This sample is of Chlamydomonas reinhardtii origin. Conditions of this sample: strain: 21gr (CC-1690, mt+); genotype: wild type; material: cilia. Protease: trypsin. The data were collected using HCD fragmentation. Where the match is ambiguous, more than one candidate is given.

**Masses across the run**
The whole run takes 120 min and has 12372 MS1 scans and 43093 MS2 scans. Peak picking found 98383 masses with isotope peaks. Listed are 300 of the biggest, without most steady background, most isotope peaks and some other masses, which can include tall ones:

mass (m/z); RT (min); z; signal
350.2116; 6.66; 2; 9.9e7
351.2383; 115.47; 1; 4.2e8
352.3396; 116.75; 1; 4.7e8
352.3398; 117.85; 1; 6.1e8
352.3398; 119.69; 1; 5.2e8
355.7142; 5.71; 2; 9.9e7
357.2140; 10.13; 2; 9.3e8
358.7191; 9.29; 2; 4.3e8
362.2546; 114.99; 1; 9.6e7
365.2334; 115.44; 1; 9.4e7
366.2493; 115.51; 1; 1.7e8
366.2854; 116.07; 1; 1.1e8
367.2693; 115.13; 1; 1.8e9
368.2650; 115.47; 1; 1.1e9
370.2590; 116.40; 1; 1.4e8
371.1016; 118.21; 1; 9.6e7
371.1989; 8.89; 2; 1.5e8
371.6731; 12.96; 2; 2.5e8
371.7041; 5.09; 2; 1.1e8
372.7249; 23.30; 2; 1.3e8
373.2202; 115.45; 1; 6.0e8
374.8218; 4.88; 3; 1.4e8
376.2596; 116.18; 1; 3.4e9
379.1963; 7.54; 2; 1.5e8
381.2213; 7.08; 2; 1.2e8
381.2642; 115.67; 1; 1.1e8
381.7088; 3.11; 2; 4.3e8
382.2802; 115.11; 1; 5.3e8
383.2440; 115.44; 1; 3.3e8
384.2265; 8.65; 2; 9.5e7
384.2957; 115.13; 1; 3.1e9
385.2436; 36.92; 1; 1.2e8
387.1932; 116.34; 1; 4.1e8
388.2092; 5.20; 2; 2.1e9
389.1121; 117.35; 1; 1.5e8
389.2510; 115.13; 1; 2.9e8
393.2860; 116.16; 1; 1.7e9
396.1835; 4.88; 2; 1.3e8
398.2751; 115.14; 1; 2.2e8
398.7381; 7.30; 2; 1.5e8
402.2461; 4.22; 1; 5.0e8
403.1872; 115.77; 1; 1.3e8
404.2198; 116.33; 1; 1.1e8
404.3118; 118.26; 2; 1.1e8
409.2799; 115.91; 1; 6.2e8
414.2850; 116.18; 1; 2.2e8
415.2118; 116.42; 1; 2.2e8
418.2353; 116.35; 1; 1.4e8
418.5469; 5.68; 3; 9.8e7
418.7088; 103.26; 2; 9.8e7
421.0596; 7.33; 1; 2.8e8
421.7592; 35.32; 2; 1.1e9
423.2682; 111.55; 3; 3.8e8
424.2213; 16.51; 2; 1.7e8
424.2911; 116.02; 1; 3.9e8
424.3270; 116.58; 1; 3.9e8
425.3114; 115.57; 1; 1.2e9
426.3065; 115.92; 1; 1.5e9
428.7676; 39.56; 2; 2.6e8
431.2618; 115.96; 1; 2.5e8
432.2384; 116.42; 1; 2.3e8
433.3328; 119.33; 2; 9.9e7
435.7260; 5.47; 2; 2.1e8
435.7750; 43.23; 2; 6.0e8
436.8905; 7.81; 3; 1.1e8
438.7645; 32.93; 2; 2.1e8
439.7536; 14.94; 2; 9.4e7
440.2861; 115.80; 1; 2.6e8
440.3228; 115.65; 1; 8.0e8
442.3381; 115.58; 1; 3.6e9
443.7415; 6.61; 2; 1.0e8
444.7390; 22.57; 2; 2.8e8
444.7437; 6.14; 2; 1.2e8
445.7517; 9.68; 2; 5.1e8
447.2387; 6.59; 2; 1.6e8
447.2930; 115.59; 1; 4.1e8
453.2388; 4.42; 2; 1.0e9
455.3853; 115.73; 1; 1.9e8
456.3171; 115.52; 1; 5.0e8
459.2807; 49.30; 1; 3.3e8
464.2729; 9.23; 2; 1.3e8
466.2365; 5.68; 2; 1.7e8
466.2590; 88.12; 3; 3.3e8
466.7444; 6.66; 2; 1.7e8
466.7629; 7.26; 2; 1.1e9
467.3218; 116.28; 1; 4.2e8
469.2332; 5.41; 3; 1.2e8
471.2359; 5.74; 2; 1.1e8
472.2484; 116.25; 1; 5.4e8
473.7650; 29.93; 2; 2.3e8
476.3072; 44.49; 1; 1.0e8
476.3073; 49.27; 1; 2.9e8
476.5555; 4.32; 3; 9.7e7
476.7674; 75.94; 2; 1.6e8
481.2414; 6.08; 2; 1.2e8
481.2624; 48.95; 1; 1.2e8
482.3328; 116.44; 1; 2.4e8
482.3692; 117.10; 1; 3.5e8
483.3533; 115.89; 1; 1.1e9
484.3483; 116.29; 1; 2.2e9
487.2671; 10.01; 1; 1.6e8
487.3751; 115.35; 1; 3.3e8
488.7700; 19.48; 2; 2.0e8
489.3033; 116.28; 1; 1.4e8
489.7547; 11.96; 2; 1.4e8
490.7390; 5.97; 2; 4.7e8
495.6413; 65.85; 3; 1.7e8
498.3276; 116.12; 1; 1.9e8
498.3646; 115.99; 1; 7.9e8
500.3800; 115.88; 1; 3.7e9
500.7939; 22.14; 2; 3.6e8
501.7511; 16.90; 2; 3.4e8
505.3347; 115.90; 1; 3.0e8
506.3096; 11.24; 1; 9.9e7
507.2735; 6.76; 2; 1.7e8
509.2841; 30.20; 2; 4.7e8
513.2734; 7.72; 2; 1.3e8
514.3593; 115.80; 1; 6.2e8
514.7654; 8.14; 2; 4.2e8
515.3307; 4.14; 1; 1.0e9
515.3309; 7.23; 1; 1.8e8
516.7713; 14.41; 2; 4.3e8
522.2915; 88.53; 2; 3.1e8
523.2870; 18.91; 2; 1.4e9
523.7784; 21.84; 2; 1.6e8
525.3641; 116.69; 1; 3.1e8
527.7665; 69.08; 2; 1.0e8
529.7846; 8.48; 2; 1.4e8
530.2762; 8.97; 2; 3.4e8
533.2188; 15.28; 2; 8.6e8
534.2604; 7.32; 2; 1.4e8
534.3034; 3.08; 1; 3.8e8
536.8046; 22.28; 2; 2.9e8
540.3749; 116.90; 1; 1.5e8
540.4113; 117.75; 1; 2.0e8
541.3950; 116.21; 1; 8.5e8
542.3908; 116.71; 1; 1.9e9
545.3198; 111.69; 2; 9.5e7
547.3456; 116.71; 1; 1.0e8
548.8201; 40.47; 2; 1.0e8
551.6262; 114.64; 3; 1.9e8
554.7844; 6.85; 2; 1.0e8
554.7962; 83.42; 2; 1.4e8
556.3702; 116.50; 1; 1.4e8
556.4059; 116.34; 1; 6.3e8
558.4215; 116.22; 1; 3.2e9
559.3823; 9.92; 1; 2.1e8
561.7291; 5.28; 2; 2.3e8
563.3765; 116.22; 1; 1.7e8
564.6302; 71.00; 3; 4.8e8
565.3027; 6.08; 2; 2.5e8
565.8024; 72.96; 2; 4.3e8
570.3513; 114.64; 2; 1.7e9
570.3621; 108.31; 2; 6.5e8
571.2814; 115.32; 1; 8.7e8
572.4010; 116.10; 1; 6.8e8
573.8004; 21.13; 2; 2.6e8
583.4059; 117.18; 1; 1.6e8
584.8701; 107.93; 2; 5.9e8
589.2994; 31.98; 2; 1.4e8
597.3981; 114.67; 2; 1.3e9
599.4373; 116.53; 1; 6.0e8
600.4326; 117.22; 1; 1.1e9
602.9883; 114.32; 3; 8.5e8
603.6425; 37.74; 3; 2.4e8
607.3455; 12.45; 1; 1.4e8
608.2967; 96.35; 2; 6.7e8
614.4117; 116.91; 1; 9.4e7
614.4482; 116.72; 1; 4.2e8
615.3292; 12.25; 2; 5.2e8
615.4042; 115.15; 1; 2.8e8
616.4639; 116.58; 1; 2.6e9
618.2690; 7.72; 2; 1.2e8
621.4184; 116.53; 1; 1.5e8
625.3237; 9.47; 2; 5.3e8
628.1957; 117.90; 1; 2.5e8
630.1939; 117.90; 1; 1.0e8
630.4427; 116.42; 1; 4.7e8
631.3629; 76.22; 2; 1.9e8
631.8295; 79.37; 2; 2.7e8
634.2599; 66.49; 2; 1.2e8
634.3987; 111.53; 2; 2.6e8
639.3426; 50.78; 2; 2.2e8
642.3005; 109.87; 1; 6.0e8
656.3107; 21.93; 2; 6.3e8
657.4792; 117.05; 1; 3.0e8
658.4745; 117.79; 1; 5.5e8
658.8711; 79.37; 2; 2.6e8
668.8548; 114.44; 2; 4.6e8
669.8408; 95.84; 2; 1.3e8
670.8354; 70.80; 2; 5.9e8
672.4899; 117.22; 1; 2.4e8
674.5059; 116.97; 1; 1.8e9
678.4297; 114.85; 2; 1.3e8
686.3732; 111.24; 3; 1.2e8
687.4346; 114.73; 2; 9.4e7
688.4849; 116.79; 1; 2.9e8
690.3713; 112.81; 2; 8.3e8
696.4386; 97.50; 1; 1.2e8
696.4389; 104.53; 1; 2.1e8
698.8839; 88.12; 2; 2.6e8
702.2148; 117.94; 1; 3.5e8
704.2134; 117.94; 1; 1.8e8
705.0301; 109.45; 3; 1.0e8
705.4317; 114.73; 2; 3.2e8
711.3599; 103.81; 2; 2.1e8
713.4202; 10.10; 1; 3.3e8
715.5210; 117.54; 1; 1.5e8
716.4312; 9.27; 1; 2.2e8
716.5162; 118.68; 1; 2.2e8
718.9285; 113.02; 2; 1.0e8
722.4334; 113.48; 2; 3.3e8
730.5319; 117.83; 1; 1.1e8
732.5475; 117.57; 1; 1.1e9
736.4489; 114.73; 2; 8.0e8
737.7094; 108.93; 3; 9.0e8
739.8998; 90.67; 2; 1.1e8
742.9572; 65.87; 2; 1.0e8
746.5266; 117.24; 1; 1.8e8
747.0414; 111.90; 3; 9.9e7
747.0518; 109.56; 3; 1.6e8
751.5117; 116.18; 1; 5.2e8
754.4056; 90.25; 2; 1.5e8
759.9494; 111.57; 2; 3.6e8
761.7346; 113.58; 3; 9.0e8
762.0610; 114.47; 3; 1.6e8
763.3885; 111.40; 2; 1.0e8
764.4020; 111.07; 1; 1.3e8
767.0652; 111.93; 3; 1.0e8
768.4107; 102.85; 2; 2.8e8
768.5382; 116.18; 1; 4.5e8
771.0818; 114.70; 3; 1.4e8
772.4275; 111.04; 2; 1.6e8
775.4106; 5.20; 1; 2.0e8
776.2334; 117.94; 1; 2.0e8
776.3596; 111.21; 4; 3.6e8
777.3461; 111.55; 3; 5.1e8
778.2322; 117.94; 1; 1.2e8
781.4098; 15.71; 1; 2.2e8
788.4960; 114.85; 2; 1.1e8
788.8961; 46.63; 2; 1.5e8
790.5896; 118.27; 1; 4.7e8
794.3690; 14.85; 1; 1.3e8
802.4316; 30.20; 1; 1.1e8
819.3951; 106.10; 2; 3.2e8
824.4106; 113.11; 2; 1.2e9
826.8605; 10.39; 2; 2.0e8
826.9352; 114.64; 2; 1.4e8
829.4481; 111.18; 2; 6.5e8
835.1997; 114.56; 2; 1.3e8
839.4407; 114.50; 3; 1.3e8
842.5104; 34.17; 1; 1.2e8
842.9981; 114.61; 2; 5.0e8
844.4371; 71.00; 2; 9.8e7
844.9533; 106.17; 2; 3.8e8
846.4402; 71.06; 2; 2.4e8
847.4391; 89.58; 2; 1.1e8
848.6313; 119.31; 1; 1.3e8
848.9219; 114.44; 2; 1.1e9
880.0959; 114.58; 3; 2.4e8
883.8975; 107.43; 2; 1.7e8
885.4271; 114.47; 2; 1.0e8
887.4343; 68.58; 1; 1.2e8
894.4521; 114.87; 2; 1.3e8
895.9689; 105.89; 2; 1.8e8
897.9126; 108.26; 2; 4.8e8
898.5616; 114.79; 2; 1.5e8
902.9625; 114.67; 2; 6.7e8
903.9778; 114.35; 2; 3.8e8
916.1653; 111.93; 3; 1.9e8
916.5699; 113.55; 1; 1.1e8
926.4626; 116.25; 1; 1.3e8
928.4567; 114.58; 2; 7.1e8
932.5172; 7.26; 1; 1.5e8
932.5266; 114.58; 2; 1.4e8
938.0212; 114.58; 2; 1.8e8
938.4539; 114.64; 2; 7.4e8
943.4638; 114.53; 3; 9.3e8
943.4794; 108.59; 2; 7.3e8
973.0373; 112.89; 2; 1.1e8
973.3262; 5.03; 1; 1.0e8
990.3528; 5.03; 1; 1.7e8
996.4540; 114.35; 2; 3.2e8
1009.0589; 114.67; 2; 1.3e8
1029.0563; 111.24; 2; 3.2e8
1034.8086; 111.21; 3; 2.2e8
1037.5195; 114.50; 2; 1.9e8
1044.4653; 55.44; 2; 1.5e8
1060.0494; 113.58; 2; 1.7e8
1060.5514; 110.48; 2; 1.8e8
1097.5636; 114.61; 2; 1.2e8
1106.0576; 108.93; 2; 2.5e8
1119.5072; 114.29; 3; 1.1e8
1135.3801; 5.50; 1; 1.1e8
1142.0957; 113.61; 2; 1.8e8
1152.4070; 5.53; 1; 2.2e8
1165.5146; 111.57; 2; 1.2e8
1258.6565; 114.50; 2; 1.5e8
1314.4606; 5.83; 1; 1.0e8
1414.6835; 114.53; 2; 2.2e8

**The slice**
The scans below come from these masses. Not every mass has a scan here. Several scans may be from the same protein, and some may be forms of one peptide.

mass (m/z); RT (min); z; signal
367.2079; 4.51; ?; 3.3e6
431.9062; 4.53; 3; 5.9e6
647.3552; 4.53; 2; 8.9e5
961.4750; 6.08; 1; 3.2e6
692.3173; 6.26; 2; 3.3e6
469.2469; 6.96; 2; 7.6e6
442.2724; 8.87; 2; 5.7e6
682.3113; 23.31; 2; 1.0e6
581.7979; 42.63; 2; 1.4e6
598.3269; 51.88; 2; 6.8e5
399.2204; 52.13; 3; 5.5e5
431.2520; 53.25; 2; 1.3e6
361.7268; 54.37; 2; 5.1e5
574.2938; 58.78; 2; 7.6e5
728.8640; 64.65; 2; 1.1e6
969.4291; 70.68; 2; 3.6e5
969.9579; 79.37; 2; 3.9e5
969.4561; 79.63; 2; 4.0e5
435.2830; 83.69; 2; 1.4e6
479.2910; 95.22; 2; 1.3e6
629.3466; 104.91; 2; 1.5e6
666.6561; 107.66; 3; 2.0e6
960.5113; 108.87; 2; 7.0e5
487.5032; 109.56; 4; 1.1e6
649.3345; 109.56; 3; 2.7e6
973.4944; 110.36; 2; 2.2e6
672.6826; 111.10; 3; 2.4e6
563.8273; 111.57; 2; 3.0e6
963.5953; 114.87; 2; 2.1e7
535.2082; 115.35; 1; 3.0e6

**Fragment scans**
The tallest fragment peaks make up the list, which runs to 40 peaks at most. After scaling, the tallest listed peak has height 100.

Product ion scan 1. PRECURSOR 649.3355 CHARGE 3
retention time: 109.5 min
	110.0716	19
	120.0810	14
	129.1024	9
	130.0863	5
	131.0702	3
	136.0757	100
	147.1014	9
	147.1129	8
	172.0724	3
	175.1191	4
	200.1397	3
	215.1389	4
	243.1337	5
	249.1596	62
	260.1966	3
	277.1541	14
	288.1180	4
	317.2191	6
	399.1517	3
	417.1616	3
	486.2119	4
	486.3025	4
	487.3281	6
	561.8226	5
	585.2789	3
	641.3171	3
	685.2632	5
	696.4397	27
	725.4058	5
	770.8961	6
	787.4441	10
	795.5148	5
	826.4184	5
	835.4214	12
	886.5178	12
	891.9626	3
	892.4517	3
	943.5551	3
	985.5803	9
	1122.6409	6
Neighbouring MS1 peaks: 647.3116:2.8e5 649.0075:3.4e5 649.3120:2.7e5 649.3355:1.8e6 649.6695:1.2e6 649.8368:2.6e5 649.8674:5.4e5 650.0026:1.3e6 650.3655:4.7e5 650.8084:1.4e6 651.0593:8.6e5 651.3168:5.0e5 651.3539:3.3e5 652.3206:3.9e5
Proposed peptides:
1. YLESEAMHVVHYGLGLK (prob. 0.99)
Protein: Uncharacterized protein (CHLRE_10g438500v5, A8IIT0)
Labelled peaks: 147.1129 -> y1, 260.1966 -> y2, 317.2191 -> y3, 487.3281 -> y5, 787.4441 -> y7, 886.5178 -> y8, 985.5803 -> y9, 1122.6409 -> y10, 561.8226 -> y10++, 770.8961 -> y14++, 835.4214 -> y15++, 891.9626 -> y16++, 277.1541 -> b2, 129.1024 -> y1-H2O, 130.0863 -> y1-NH3, 826.4184 -> y15-H2O++, 249.1596 -> a2, 215.1389 -> internal LE-CO, 243.1337 -> internal LE, 288.1180 -> internal SEA, 417.1616 -> internal ESEA, 110.0716 -> H immonium, 136.0757 -> Y immonium

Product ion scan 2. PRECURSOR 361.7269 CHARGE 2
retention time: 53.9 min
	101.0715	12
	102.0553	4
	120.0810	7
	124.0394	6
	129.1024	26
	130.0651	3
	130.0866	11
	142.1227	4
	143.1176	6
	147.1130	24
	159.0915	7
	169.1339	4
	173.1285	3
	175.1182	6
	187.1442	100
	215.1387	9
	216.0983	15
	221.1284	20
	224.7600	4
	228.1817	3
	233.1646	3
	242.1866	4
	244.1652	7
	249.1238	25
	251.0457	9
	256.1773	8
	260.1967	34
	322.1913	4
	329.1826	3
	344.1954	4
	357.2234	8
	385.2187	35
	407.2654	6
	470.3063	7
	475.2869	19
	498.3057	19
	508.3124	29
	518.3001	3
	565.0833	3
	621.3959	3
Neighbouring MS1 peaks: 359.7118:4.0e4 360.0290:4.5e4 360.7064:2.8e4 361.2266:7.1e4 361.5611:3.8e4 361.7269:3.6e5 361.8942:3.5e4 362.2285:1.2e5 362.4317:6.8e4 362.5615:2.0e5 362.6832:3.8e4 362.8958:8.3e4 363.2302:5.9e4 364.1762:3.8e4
Proposed peptides: none found

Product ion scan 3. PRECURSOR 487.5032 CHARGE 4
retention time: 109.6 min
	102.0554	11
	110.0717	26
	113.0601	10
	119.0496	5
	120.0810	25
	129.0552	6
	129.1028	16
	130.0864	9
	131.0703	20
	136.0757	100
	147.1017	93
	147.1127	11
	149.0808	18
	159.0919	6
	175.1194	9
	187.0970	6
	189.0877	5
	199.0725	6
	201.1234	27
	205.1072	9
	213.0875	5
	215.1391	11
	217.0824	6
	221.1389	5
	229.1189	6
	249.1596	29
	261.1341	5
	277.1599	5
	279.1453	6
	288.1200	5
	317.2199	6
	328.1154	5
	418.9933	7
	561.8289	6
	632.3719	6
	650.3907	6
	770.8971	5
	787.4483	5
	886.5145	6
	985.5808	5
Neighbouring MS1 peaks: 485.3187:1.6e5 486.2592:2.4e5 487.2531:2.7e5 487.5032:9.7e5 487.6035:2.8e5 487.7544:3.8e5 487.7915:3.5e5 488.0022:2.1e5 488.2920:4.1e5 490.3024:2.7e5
Proposed peptides:
1. YLESEAMHVVHYGLGLK selected as M+1 (prob. 0.99)
Protein: Uncharacterized protein (CHLRE_10g438500v5, A8IIT0)
Labelled peaks: 147.1127 -> y1, 317.2199 -> y3, 650.3907 -> y6, 787.4483 -> y7, 886.5145 -> y8, 985.5808 -> y9, 561.8289 -> y10++, 770.8971 -> y14++, 277.1599 -> b2, 129.1028 -> y1-H2O, 130.0864 -> y1-NH3, 249.1596 -> a2, 288.1200 -> internal SEA, 102.0554 -> E immonium, 110.0717 -> H immonium, 136.0757 -> Y immonium

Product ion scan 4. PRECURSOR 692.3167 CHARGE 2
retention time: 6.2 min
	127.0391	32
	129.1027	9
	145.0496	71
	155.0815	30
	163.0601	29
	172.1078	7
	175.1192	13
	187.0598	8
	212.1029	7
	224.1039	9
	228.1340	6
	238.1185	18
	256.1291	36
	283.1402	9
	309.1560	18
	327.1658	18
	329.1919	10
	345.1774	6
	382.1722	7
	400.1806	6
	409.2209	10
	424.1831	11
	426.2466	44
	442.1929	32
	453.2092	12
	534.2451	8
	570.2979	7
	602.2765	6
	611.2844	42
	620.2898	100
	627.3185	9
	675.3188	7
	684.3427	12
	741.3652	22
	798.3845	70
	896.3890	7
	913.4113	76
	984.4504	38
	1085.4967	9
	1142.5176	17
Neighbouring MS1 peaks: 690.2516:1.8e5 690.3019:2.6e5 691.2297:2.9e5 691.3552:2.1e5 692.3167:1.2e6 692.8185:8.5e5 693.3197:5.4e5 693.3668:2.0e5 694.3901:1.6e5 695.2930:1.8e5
Proposed peptides:
1. GSPGTAN(deam)GGGGGSPPGR (prob. 0.99)
Protein: Flagellar associated protein (CHLRE_09g387689v5, A0A2K3DDV4)
Labelled peaks: 175.1192 -> y1, 329.1919 -> y3, 426.2466 -> y4, 570.2979 -> y6, 627.3185 -> y7, 684.3427 -> y8, 741.3652 -> y9, 798.3845 -> y10, 913.4113 -> y11, 984.4504 -> y12, 1085.4967 -> y13, 1142.5176 -> y14, 620.2898 -> y15++, 400.1806 -> b5, 409.2209 -> y4-NH3, 896.3890 -> y11-NH3, 534.2451 -> y13-H2O++, 611.2844 -> y15-H2O++, 224.1039 -> b3-H2O, 382.1722 -> b5-H2O, 453.2092 -> b6-H2O, 155.0815 -> internal PG, 238.1185 -> internal PGT-H2O, 256.1291 -> internal PGT, 327.1658 -> internal PGTA, 442.1929 -> internal PGTAN(deam)

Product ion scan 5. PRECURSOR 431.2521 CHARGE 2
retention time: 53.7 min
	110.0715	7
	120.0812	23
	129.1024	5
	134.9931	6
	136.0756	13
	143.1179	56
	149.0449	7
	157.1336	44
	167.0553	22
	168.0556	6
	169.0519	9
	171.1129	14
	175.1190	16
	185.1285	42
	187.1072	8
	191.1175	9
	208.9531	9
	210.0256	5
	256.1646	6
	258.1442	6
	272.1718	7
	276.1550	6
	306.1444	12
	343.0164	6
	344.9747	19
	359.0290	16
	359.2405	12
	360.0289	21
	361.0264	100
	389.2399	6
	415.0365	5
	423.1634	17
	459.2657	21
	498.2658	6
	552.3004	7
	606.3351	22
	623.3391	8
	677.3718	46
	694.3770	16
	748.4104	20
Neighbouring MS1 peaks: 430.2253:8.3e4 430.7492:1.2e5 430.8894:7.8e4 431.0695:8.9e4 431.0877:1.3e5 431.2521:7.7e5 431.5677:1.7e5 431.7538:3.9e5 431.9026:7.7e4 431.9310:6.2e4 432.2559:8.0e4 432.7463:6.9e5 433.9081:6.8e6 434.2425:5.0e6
Proposed peptides:
1. LAAFGNLR (prob. 0.99)
Protein: Flagellar associated protein (CHLRE_09g387689v5, A0A2K3DDV4)
Labelled peaks: 175.1190 -> y1, 459.2657 -> y4, 606.3351 -> y5, 677.3718 -> y6, 748.4104 -> y7, 185.1285 -> b2, 256.1646 -> b3, 157.1336 -> a2, 120.0812 -> F immonium

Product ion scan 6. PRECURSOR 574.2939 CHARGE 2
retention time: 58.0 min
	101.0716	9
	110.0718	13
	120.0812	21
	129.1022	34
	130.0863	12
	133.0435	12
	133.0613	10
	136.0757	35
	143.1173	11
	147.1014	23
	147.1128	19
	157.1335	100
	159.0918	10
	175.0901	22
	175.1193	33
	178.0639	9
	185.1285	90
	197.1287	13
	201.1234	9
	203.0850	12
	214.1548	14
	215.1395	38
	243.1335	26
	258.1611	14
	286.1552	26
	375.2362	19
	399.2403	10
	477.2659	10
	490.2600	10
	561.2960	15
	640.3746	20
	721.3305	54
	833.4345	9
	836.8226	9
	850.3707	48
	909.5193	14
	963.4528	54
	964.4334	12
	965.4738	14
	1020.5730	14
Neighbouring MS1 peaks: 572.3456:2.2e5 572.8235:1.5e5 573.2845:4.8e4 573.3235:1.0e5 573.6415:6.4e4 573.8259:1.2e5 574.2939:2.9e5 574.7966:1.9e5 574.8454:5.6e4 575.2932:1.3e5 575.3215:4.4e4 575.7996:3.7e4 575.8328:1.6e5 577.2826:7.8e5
Proposed peptides:
1. AILEC(cam)ADSLR (prob. 0.99)
Protein: Flagellar associated protein (CHLRE_09g387689v5, A0A2K3DDV4)
Labelled peaks: 175.1193 -> y1, 375.2362 -> y3, 490.2600 -> y4, 561.2960 -> y5, 721.3305 -> y6, 850.3707 -> y7, 963.4528 -> y8, 185.1285 -> b2, 157.1335 -> a2, 201.1234 -> internal SL, 215.1395 -> internal LE-CO, 243.1335 -> internal LE, 133.0435 -> C(cam) immonium

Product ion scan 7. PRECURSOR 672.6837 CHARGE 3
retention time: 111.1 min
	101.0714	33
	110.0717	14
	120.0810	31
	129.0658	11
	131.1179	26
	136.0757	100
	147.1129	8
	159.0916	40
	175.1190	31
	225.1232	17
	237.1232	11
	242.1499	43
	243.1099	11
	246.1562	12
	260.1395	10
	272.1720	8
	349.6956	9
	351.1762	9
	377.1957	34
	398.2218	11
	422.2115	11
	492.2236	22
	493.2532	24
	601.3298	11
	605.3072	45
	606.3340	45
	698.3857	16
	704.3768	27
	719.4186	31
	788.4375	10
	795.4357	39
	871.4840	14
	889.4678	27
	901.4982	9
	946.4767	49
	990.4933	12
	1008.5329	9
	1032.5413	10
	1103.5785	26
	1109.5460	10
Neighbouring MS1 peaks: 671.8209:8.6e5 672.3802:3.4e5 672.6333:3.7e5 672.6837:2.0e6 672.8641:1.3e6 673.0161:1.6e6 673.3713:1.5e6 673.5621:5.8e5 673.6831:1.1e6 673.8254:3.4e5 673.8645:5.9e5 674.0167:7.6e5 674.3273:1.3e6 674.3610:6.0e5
Proposed peptides:
1. AAAHAALLSTYGGQVLDMAR (prob. 0.99)
Protein: Flagellar associated protein (CHLRE_09g387689v5, A0A2K3DDV4)
Labelled peaks: 175.1190 -> y1, 246.1562 -> y2, 377.1957 -> y3, 492.2236 -> y4, 605.3072 -> y5, 704.3768 -> y6, 946.4767 -> y9, 1109.5460 -> y10, 351.1762 -> b4, 422.2115 -> b5, 493.2532 -> b6, 606.3340 -> b7, 719.4186 -> b8, 788.4375 -> b9-H2O, 243.1099 -> internal GGQ, 101.0714 -> Q immonium, 110.0717 -> H immonium, 136.0757 -> Y immonium

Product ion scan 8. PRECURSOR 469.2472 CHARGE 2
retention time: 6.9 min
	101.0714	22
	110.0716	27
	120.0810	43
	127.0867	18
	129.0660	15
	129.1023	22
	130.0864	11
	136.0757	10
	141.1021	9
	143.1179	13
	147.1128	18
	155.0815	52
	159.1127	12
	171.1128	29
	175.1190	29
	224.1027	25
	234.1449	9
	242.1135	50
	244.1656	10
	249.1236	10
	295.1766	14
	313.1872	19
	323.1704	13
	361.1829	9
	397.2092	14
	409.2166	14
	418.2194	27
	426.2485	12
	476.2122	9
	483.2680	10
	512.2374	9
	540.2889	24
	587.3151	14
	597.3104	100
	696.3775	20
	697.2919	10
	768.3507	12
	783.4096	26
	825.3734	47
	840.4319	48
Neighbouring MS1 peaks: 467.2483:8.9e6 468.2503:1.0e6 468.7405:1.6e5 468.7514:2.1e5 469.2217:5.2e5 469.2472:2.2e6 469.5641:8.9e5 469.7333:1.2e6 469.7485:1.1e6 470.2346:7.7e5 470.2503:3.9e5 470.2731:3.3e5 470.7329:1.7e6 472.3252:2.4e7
Proposed peptides:
1. PGSVGGGPPGR (prob. 0.99)
Protein: Flagellar associated protein (CHLRE_09g387689v5, A0A2K3DDV4)
Labelled peaks: 175.1190 -> y1, 426.2485 -> y4, 483.2680 -> y5, 540.2889 -> y6, 597.3104 -> y7, 696.3775 -> y8, 783.4096 -> y9, 840.4319 -> y10, 155.0815 -> b2, 242.1135 -> b3, 409.2166 -> y4-NH3, 224.1027 -> b3-H2O, 323.1704 -> b4-H2O, 127.0867 -> a2

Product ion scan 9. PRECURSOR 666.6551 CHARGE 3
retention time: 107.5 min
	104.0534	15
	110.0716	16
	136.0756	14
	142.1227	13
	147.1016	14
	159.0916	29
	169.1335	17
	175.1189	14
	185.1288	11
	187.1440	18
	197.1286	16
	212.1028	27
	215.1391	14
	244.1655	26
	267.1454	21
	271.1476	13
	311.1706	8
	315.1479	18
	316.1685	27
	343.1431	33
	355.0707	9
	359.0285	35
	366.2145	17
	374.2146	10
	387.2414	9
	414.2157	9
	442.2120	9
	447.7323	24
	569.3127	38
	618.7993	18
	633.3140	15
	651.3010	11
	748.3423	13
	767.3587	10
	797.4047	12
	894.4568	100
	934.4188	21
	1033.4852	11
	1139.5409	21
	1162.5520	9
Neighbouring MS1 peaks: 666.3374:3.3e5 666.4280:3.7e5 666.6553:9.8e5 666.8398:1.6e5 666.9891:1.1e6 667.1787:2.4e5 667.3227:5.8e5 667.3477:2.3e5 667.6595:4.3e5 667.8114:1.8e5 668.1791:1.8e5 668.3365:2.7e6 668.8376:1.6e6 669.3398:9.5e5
Proposed peptides:
1. LTEQEVHQVWDC(cam)VAQR (prob. 0.90)
Protein: Flagellar associated protein (CHLRE_09g387689v5, A0A2K3DDV4)
Labelled peaks: 175.1189 -> y1, 374.2146 -> y3, 633.3140 -> y5, 748.3423 -> y6, 934.4188 -> y7, 1033.4852 -> y8, 215.1391 -> b2, 197.1286 -> b2-H2O, 187.1440 -> a2, 414.2157 -> internal QVW, 110.0716 -> H immonium, 159.0916 -> W immonium

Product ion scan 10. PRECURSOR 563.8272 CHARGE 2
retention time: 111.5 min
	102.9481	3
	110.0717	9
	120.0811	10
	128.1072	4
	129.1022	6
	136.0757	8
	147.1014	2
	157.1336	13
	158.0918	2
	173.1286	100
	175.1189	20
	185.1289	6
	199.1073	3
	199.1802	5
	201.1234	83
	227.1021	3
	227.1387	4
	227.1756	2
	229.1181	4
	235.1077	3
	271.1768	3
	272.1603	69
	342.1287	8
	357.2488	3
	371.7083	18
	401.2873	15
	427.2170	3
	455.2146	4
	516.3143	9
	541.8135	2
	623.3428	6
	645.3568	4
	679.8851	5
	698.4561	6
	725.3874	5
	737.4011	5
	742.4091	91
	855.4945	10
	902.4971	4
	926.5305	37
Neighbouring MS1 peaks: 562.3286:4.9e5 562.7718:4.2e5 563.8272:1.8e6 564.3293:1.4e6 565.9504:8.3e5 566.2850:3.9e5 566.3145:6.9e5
Proposed peptides:
1. SIALPEDILR (prob. 0.99)
Protein: Flagellar associated protein (CHLRE_09g387689v5, A0A2K3DDV4)
Labelled peaks: 175.1189 -> y1, 401.2873 -> y3, 516.3143 -> y4, 645.3568 -> y5, 742.4091 -> y6, 371.7083 -> y6++, 855.4945 -> y7, 926.5305 -> y8, 201.1234 -> b2, 272.1603 -> b3, 158.0918 -> y1-NH3, 271.1768 -> y2-NH3, 725.3874 -> y6-NH3, 173.1286 -> a2, 157.1336 -> internal IA-CO, 185.1289 -> internal IA, 199.1073 -> internal PE-CO, 199.1802 -> internal IL-CO, 227.1021 -> internal PE, 227.1756 -> internal IL, 229.1181 -> internal DI, 342.1287 -> internal PED, 455.2146 -> internal LPED

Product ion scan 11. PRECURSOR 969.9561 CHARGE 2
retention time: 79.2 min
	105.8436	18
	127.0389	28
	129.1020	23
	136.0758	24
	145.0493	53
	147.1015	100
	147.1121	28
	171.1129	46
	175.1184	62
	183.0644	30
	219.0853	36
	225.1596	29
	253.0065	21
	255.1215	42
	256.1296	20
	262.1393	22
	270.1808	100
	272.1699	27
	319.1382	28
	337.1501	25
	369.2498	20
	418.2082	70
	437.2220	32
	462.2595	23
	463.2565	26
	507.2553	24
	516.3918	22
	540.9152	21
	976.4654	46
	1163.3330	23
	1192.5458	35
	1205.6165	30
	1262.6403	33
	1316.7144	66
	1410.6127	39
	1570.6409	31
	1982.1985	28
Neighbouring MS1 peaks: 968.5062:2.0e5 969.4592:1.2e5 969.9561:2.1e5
Proposed peptides:
1. GLVVC(cam)SMENTN(deam)TSEQIR (prob. 0.30)
2. GLVVC(cam)SMEN(deam)TNTSEQIR (prob. 0.30)
3. GLVVC(cam)SMENTNTSEQ(deam)IR (prob. 0.15)
4. something unlisted (prob. 0.25)
The doubt is over which residue is modified.
Protein: Uncharacterized protein (CHLRE_10g438500v5, A8IIT0), if the peptide is right
Labelled peaks, taking the likeliest candidate: 175.1184 -> y1, 1192.5458 -> y10, 1410.6127 -> y12, 1570.6409 -> y13, 171.1129 -> b2, 270.1808 -> b3, 369.2498 -> b4

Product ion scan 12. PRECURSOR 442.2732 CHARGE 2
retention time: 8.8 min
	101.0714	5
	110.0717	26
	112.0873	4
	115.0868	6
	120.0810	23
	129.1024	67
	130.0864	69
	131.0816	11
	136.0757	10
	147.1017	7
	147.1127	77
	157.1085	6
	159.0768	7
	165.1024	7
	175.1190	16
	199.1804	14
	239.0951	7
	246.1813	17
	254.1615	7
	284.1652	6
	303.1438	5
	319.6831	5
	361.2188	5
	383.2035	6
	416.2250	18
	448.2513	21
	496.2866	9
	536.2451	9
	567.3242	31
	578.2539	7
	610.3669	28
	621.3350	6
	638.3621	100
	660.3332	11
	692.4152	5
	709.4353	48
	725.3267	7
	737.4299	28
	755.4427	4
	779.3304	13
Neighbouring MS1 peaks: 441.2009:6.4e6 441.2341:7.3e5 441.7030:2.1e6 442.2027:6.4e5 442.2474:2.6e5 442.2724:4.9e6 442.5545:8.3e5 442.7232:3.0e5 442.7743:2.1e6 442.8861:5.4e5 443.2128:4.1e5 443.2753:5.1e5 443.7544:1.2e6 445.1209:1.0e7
Proposed peptides:
1. RPELAAVK (prob. 0.99)
Protein: Flagellar associated protein (CHLRE_09g387689v5, A0A2K3DDV4)
Labelled peaks: 147.1127 -> y1, 246.1813 -> y2, 254.1615 -> b2, 383.2035 -> b3, 496.2866 -> b4, 567.3242 -> b5, 284.1652 -> b5++, 638.3621 -> b6, 319.6831 -> b6++, 737.4299 -> b7, 129.1024 -> y1-H2O, 130.0864 -> y1-NH3, 621.3350 -> b6-NH3, 610.3669 -> a6, 709.4353 -> a7, 112.0873 -> R-NH3 immonium

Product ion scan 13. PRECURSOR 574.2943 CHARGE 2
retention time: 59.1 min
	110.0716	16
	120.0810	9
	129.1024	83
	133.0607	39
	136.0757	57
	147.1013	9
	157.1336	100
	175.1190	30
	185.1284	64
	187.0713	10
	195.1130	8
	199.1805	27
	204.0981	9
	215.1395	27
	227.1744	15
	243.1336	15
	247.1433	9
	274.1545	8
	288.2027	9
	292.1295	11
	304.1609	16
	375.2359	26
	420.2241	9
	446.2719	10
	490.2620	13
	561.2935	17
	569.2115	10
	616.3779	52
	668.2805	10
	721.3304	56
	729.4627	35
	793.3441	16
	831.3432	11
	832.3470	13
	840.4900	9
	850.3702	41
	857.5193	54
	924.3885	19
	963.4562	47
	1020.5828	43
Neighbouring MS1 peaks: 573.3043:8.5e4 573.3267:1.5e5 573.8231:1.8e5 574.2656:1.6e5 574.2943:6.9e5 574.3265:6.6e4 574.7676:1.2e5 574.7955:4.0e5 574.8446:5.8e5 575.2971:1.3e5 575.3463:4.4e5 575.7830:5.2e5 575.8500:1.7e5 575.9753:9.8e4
Same precursor as scan 6. Recurring here: that scan's b2, y1, y3, y4, y5, y6, y7 and y8.
Proposed peptides:
1. AILEC(cam)ADSLR (prob. 0.99)
Protein: Flagellar associated protein (CHLRE_09g387689v5, A0A2K3DDV4)
Labelled peaks: 175.1190 -> y1, 288.2027 -> y2, 375.2359 -> y3, 490.2620 -> y4, 561.2935 -> y5, 721.3304 -> y6, 850.3702 -> y7, 963.4562 -> y8, 185.1284 -> b2, 157.1336 -> a2
Probable second peptide in the scan: KYQIGLLSAR [z=2] - 420.2241 -> b3, 446.2719 -> y4, 616.3779 -> y6, 729.4627 -> y7, 857.5193 -> y8, 1020.5828 -> y9

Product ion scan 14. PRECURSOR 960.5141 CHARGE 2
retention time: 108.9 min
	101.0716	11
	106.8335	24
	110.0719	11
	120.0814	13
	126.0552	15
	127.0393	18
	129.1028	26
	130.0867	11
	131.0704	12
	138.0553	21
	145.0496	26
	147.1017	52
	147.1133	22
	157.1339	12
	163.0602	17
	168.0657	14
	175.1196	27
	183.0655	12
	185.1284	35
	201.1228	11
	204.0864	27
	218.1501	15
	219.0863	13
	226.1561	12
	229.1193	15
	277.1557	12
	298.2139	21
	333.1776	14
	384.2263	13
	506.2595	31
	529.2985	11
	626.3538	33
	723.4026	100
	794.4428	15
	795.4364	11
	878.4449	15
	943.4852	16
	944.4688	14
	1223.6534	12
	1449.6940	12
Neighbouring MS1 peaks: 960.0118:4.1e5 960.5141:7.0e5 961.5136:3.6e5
Proposed peptides:
1. LALAQAEAEVEAPPPVDAK selected as M+1 (prob. 0.99)
Protein: Flagellar associated protein (CHLRE_09g387689v5, A0A2K3DDV4)
Labelled peaks: 147.1133 -> y1, 218.1501 -> y2, 333.1776 -> y3, 529.2985 -> y5, 626.3538 -> y6, 723.4026 -> y7, 794.4428 -> y8, 185.1284 -> b2, 298.2139 -> b3, 129.1028 -> y1-H2O, 130.0867 -> y1-NH3, 201.1228 -> y2-NH3, 157.1339 -> a2, 384.2263 -> internal ALAQ, 506.2595 -> internal PPPVD, 101.0716 -> Q immonium

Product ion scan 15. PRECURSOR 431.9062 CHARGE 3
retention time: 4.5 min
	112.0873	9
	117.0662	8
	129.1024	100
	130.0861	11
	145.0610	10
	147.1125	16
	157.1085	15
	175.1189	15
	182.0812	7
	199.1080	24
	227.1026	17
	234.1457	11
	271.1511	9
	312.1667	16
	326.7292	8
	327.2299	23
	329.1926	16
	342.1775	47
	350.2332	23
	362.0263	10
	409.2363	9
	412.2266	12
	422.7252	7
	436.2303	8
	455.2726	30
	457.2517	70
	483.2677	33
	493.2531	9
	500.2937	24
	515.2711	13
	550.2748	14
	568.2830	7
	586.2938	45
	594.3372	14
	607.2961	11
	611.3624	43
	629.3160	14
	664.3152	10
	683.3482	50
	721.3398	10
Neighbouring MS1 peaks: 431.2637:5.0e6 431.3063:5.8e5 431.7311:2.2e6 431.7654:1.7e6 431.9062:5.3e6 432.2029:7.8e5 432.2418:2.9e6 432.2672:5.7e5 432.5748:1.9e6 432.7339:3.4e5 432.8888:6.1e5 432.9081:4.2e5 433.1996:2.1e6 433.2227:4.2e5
Proposed peptides:
1. RPASAKPEGAPGR (prob. 0.99)
Protein: Flagellar associated protein (CHLRE_09g387689v5, A0A2K3DDV4)
Labelled peaks: 175.1189 -> y1, 329.1926 -> y3, 457.2517 -> y5, 586.2938 -> y6, 683.3482 -> y7, 342.1775 -> y7++, 412.2266 -> b4, 483.2677 -> b5, 611.3624 -> b6, 157.1085 -> y1-H2O, 312.1667 -> y3-NH3, 568.2830 -> y6-H2O, 594.3372 -> b6-NH3, 455.2726 -> a5, 199.1080 -> internal PE-CO, 227.1026 -> internal PE, 112.0873 -> R-NH3 immonium

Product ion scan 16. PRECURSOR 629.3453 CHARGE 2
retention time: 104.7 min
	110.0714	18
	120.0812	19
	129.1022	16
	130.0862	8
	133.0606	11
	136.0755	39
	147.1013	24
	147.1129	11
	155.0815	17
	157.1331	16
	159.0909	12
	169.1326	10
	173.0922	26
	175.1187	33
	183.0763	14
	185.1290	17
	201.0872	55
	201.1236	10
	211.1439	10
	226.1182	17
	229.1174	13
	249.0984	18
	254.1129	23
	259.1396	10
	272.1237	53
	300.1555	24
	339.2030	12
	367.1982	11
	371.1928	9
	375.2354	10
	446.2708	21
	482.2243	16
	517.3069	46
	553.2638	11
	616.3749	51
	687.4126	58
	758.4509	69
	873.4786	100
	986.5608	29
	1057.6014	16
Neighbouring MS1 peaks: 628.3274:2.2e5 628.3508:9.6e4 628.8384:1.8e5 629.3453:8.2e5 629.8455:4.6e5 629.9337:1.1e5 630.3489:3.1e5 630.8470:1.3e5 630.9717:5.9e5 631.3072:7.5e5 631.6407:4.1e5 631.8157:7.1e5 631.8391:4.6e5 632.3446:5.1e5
Proposed peptides:
1. EAALDAAVAAVTR (prob. 0.99)
Protein: Flagellar associated protein (CHLRE_09g387689v5, A0A2K3DDV4)
Labelled peaks: 175.1187 -> y1, 375.2354 -> y3, 446.2708 -> y4, 517.3069 -> y5, 616.3749 -> y6, 687.4126 -> y7, 758.4509 -> y8, 873.4786 -> y9, 986.5608 -> y10, 1057.6014 -> y11, 201.0872 -> b2, 272.1237 -> b3, 259.1396 -> y2-NH3, 183.0763 -> b2-H2O, 254.1129 -> b3-H2O, 367.1982 -> b4-H2O, 482.2243 -> b5-H2O, 553.2638 -> b6-H2O, 173.0922 -> a2, 157.1331 -> internal AL-CO, 185.1290 -> internal AL, 201.1236 -> internal VT, 229.1174 -> internal LD, 300.1555 -> internal ALD, 371.1928 -> internal AALD

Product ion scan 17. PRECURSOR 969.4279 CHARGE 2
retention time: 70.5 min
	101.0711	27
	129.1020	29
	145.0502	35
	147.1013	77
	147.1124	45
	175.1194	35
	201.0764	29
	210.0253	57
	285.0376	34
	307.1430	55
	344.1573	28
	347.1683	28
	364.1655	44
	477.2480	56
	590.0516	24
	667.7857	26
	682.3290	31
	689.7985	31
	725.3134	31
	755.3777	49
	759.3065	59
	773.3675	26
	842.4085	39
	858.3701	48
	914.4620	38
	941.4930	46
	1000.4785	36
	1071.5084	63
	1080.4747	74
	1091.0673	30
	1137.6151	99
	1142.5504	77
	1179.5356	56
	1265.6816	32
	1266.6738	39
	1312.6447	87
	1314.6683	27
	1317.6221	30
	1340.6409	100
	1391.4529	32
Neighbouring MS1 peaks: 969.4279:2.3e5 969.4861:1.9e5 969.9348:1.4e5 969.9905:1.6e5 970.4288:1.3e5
Proposed peptides:
1. GANDTYHVSLC(cam)DQLGC(cam)K (prob. 0.90)
Protein: Flagellar associated protein (CHLRE_09g387689v5, A0A2K3DDV4)
Labelled peaks: 147.1124 -> y1, 307.1430 -> y2, 364.1655 -> y3, 477.2480 -> y4, 1080.4747 -> y9, 1179.5356 -> y10, 759.3065 -> b7, 858.3701 -> b8, 129.1020 -> y1-H2O, 101.0711 -> a2

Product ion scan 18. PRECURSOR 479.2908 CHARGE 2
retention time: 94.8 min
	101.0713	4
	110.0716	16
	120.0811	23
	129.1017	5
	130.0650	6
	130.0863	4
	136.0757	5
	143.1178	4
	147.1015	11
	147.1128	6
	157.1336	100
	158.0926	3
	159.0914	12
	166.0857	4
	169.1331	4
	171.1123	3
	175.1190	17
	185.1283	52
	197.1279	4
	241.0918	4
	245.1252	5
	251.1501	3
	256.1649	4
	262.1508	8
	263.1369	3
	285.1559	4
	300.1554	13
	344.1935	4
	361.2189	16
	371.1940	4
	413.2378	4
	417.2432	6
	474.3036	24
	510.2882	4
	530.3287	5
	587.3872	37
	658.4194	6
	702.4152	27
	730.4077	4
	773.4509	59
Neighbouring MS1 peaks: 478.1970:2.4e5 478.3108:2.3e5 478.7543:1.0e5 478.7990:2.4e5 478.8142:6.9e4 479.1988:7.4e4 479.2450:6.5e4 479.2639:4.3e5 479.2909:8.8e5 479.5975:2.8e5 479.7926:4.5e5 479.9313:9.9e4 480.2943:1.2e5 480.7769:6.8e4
Proposed peptides:
1. ALADLLVSR (prob. 0.99)
Protein: Uncharacterized protein (CHLRE_10g438500v5, A8IIT0)
Labelled peaks: 175.1190 -> y1, 262.1508 -> y2, 361.2189 -> y3, 474.3036 -> y4, 587.3872 -> y5, 702.4152 -> y6, 773.4509 -> y7, 185.1283 -> b2, 256.1649 -> b3, 371.1940 -> b4, 158.0926 -> y1-NH3, 245.1252 -> y2-NH3, 344.1935 -> y3-NH3, 157.1336 -> a2, 300.1554 -> internal LAD, 413.2378 -> internal LADL

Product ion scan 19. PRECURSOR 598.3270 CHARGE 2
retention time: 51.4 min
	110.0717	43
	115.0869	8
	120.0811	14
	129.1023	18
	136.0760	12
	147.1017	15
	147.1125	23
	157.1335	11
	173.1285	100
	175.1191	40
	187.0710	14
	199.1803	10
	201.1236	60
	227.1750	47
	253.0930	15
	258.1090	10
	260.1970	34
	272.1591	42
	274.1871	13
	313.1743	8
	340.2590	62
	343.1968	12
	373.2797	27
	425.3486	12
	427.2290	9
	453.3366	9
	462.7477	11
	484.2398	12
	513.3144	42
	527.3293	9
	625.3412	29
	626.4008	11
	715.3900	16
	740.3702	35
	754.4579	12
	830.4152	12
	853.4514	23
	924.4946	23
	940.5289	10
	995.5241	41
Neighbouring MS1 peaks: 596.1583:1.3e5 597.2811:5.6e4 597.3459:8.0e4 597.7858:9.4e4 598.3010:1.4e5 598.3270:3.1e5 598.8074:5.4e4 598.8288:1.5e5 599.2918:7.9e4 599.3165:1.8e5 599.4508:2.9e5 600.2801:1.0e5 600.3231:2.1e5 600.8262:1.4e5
Proposed peptides:
1. SLAAIDAHLER (prob. 0.99)
Protein: Flagellar associated protein (CHLRE_09g387689v5, A0A2K3DDV4)
Labelled peaks: 175.1191 -> y1, 625.3412 -> y5, 313.1743 -> y5++, 740.3702 -> y6, 853.4514 -> y7, 427.2290 -> y7++, 924.4946 -> y8, 462.7477 -> y8++, 995.5241 -> y9, 201.1236 -> b2, 272.1591 -> b3, 343.1968 -> b4, 173.1285 -> a2, 110.0717 -> H immonium
Probable second peptide in the scan: ADAGEQLPQLR [z=2] - 187.0710 -> b2, 258.1090 -> b3, 513.3144 -> y4, 626.4008 -> y5, 754.4579 -> y6

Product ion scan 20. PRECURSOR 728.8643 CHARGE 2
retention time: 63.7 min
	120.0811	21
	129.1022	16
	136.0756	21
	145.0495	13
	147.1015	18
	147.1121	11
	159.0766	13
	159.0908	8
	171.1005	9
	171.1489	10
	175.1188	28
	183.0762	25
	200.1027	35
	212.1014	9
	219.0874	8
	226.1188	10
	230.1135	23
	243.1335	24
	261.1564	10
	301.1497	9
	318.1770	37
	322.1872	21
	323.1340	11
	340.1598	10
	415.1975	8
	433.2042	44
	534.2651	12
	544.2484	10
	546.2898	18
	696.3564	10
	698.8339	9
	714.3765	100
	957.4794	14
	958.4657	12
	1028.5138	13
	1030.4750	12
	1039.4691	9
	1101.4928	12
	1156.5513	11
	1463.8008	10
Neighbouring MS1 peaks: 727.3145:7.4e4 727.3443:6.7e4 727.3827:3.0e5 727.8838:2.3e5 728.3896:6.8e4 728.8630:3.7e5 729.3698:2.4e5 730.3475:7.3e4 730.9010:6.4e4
Proposed peptides:
1. AQTGAAGWPALN(deam)GGGK (prob. 0.99)
Protein: Flagellar associated protein (CHLRE_09g387689v5, A0A2K3DDV4)
Labelled peaks: 147.1121 -> y1, 261.1564 -> y3, 318.1770 -> y4, 433.2042 -> y5, 546.2898 -> y6, 714.3765 -> y8, 957.4794 -> y10, 1028.5138 -> y11, 200.1027 -> b2, 301.1497 -> b3, 129.1022 -> y1-H2O, 183.0762 -> b2-NH3, 340.1598 -> b4-H2O, 159.0766 -> internal TG, 212.1014 -> internal QT-H2O, 230.1135 -> internal QT, 159.0908 -> W immonium

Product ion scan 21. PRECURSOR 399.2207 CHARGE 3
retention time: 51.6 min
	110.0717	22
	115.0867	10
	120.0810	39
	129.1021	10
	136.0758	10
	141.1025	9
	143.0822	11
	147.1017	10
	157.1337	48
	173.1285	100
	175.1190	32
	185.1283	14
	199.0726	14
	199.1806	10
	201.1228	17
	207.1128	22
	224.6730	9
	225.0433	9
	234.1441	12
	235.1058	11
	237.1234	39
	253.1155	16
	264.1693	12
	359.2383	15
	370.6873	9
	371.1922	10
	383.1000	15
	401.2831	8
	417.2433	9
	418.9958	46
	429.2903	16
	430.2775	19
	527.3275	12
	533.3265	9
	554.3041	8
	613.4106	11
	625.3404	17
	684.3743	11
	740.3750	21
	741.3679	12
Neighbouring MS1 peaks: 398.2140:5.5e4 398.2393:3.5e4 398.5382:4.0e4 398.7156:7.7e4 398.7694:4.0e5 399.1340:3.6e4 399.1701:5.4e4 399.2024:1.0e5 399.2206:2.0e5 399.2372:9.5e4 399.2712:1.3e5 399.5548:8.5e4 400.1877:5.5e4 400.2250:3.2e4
Same neutral mass as scan 19, at another charge and at about the same time. Recurring here: that scan's b2, y1 and y5.
Proposed peptides:
1. SLAAIDAHLER (prob. 0.99)
Protein: Flagellar associated protein (CHLRE_09g387689v5, A0A2K3DDV4)
Labelled peaks: 175.1190 -> y1, 417.2433 -> y3, 554.3041 -> y4, 625.3404 -> y5, 370.6873 -> y6++, 201.1228 -> b2, 173.1285 -> a2, 371.1922 -> internal AAID, 110.0717 -> H immonium

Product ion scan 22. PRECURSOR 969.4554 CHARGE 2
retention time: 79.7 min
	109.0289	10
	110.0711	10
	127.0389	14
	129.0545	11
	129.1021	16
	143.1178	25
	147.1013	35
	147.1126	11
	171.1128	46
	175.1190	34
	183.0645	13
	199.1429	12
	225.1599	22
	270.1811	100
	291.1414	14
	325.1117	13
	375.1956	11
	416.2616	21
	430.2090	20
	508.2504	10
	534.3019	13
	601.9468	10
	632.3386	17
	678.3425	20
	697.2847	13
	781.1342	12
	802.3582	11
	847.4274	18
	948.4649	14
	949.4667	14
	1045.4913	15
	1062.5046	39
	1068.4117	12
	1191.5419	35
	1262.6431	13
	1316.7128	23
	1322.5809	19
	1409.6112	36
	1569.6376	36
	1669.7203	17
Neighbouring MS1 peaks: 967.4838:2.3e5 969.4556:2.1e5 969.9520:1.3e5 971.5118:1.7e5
Proposed peptides:
1. GLVVC(cam)SMENTNTSEQIR (prob. 0.99)
Protein: Uncharacterized protein (CHLRE_10g438500v5, A8IIT0)
Labelled peaks: 175.1190 -> y1, 416.2616 -> y3, 632.3386 -> y5, 847.4274 -> y7, 948.4649 -> y8, 1062.5046 -> y9, 1191.5419 -> y10, 1322.5809 -> y11, 1409.6112 -> y12, 1569.6376 -> y13, 171.1128 -> b2, 270.1811 -> b3, 1045.4913 -> y9-NH3, 143.1178 -> a2, 199.1429 -> internal VV, 949.4667 -> y8 iso1

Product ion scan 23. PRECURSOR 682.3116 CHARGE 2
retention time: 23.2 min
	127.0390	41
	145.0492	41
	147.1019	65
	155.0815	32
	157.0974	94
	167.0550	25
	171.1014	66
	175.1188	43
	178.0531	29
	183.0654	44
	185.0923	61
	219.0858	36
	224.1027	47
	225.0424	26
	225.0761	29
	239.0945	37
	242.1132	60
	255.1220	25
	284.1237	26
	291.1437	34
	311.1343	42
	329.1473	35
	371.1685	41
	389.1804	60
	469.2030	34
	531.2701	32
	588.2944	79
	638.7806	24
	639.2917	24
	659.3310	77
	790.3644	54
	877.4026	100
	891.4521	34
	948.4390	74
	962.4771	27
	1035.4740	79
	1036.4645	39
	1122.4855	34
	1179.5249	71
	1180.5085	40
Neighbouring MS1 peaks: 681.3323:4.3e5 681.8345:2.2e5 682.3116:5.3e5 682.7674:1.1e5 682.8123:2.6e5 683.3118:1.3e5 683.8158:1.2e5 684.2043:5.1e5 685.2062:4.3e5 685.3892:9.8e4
Proposed peptides:
1. SPGSSASMAGPAGMR (prob. 0.99)
Protein: Flagellar associated protein (CHLRE_09g387689v5, A0A2K3DDV4)
Labelled peaks: 175.1188 -> y1, 531.2701 -> y5, 588.2944 -> y6, 659.3310 -> y7, 790.3644 -> y8, 877.4026 -> y9, 948.4390 -> y10, 1035.4740 -> y11, 1179.5249 -> y13, 185.0923 -> b2, 242.1132 -> b3, 329.1473 -> b4, 224.1027 -> b3-H2O, 311.1343 -> b4-H2O, 469.2030 -> b6-H2O, 157.0974 -> a2, 155.0815 -> internal PG

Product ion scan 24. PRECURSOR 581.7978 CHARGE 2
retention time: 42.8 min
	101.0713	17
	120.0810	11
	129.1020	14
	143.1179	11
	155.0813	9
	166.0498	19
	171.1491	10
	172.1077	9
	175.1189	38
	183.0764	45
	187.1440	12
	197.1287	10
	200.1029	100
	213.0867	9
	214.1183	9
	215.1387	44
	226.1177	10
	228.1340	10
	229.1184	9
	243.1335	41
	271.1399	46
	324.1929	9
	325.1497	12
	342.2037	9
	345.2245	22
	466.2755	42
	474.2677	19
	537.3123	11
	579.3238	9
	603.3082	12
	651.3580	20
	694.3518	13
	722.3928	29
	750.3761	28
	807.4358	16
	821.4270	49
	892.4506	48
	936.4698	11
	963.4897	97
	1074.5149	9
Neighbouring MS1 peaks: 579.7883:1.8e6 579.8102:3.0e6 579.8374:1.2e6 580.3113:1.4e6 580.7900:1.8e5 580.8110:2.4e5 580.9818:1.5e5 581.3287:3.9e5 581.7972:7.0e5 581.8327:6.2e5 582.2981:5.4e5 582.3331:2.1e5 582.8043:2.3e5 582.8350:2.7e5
Proposed peptides:
1. AQAAAFEEGLR (prob. 0.99)
Protein: Flagellar associated protein (CHLRE_09g387689v5, A0A2K3DDV4)
Labelled peaks: 175.1189 -> y1, 345.2245 -> y3, 474.2677 -> y4, 603.3082 -> y5, 750.3761 -> y6, 892.4506 -> y8, 963.4897 -> y9, 200.1029 -> b2, 271.1399 -> b3, 1074.5149 -> y10-NH3, 183.0764 -> b2-NH3, 325.1497 -> b4-NH3, 172.1077 -> a2, 214.1183 -> internal AAA, 101.0713 -> Q immonium, 120.0810 -> F immonium

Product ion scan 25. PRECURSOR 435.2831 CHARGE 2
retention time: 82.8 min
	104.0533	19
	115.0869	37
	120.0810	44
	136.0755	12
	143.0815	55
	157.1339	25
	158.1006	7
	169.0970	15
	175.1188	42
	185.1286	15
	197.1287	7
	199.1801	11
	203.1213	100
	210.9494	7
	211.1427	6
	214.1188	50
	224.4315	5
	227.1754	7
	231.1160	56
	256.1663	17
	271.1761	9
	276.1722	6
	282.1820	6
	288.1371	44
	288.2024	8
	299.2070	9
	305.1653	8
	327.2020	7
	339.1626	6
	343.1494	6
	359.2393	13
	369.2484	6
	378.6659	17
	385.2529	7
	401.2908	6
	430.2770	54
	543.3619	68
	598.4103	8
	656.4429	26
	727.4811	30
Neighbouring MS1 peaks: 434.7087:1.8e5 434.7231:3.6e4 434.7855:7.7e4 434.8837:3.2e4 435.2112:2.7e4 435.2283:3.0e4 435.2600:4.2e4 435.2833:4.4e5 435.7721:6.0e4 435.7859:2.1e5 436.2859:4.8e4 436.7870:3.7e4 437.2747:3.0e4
Proposed peptides:
1. AAALLAALR (prob. 0.99)
Protein: Flagellar associated protein (CHLRE_09g387689v5, A0A2K3DDV4)
Labelled peaks: 175.1188 -> y1, 288.2024 -> y2, 359.2393 -> y3, 430.2770 -> y4, 543.3619 -> y5, 656.4429 -> y6, 727.4811 -> y7, 143.0815 -> b2, 214.1188 -> b3, 327.2020 -> b4, 271.1761 -> y2-NH3, 115.0869 -> a2, 299.2070 -> a4, 157.1339 -> internal AL-CO, 185.1286 -> internal AL, 199.1801 -> internal LL-CO, 227.1754 -> internal LL, 256.1663 -> internal AAL, 369.2484 -> internal AALL

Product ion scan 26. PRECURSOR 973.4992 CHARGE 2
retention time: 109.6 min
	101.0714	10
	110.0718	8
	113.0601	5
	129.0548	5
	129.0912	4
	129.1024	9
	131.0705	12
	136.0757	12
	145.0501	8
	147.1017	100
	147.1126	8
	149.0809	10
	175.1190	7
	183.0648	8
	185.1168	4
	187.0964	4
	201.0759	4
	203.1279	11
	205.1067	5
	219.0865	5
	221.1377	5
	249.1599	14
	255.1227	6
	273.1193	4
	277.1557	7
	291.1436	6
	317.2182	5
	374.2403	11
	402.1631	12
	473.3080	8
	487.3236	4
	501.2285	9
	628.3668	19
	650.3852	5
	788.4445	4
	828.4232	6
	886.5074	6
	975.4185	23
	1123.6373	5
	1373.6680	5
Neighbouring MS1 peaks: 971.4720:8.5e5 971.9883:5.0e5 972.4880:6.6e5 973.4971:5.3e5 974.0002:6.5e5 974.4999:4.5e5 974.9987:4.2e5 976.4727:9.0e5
Same neutral mass as scan 1, in a different charge state and at about the same time. Recurring here: that scan's b2, y1, y3, y5 and y8.
Proposed peptides:
1. YLESEAMHVVHYGLGLK (prob. 0.90)
Protein: Uncharacterized protein (CHLRE_10g438500v5, A8IIT0)
Labelled peaks: 147.1126 -> y1, 317.2182 -> y3, 487.3236 -> y5, 650.3852 -> y6, 886.5074 -> y8, 277.1557 -> b2, 129.1024 -> y1-H2O, 249.1599 -> a2, 110.0718 -> H immonium, 136.0757 -> Y immonium

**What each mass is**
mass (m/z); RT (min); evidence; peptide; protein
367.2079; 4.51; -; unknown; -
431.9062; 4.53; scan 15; RPASAKPEGAPGR; Flagellar associated protein (A0A2K3DDV4)
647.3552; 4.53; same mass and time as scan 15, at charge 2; RPASAKPEGAPGR; Flagellar associated protein (A0A2K3DDV4)
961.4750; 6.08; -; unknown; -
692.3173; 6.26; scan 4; GSPGTAN(deam)GGGGGSPPGR; Flagellar associated protein (A0A2K3DDV4)
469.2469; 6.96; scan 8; PGSVGGGPPGR; Flagellar associated protein (A0A2K3DDV4)
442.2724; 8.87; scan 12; RPELAAVK; Flagellar associated protein (A0A2K3DDV4)
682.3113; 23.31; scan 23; SPGSSASMAGPAGMR; Flagellar associated protein (A0A2K3DDV4)
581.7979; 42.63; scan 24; AQAAAFEEGLR; Flagellar associated protein (A0A2K3DDV4)
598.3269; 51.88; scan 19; SLAAIDAHLER; Flagellar associated protein (A0A2K3DDV4)
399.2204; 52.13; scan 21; SLAAIDAHLER; Flagellar associated protein (A0A2K3DDV4)
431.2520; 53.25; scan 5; LAAFGNLR; Flagellar associated protein (A0A2K3DDV4)
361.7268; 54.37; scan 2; unknown; -
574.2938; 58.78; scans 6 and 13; AILEC(cam)ADSLR; Flagellar associated protein (A0A2K3DDV4)
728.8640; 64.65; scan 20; AQTGAAGWPALN(deam)GGGK; Flagellar associated protein (A0A2K3DDV4)
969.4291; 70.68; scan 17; GANDTYHVSLC(cam)DQLGC(cam)K; Flagellar associated protein (A0A2K3DDV4)
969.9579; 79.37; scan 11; GLVVC(cam)SMENTN(deam)TSEQIR (only a guess); Uncharacterized protein (A8IIT0), if the peptide is right
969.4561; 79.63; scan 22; GLVVC(cam)SMENTNTSEQIR; Uncharacterized protein (A8IIT0)
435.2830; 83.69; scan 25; AAALLAALR; Flagellar associated protein (A0A2K3DDV4)
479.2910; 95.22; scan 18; ALADLLVSR; Uncharacterized protein (A8IIT0)
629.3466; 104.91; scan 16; EAALDAAVAAVTR; Flagellar associated protein (A0A2K3DDV4)
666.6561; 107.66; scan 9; LTEQEVHQVWDC(cam)VAQR; Flagellar associated protein (A0A2K3DDV4)
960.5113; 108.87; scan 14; LALAQAEAEVEAPPPVDAK selected as M+1; Flagellar associated protein (A0A2K3DDV4)
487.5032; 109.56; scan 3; YLESEAMHVVHYGLGLK selected as M+1; Uncharacterized protein (A8IIT0)
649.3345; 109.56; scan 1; YLESEAMHVVHYGLGLK; Uncharacterized protein (A8IIT0)
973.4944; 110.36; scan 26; YLESEAMHVVHYGLGLK; Uncharacterized protein (A8IIT0)
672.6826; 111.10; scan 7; AAAHAALLSTYGGQVLDMAR; Flagellar associated protein (A0A2K3DDV4)
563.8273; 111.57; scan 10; SIALPEDILR; Flagellar associated protein (A0A2K3DDV4)
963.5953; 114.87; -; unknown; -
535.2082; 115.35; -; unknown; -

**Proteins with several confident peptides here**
- Scans 1, 3, 18, 22 and 26: 3 peptides of Uncharacterized protein (CHLRE_10g438500v5, A8IIT0). These scans cover residues 47-63, 123-131 and 302-318 of its 344 residues. Scan 11 may belong here too.
- Scans 4, 5, 6, 7, 8, 9, 10, 12, 13, 14, 15, 16, 17, 19, 20, 21, 23, 24 and 25: 17 peptides of Flagellar associated protein (CHLRE_09g387689v5, A0A2K3DDV4). These scans cover residues 170-185, 312-319, 385-393, 495-507, 552-584, 702-711, 797-807, 904-914, 1037-1062, 1073-1089, 1113-1122, 1357-1364, 1371-1390, 1444-1462 and 1555-1567 of its 1638 residues.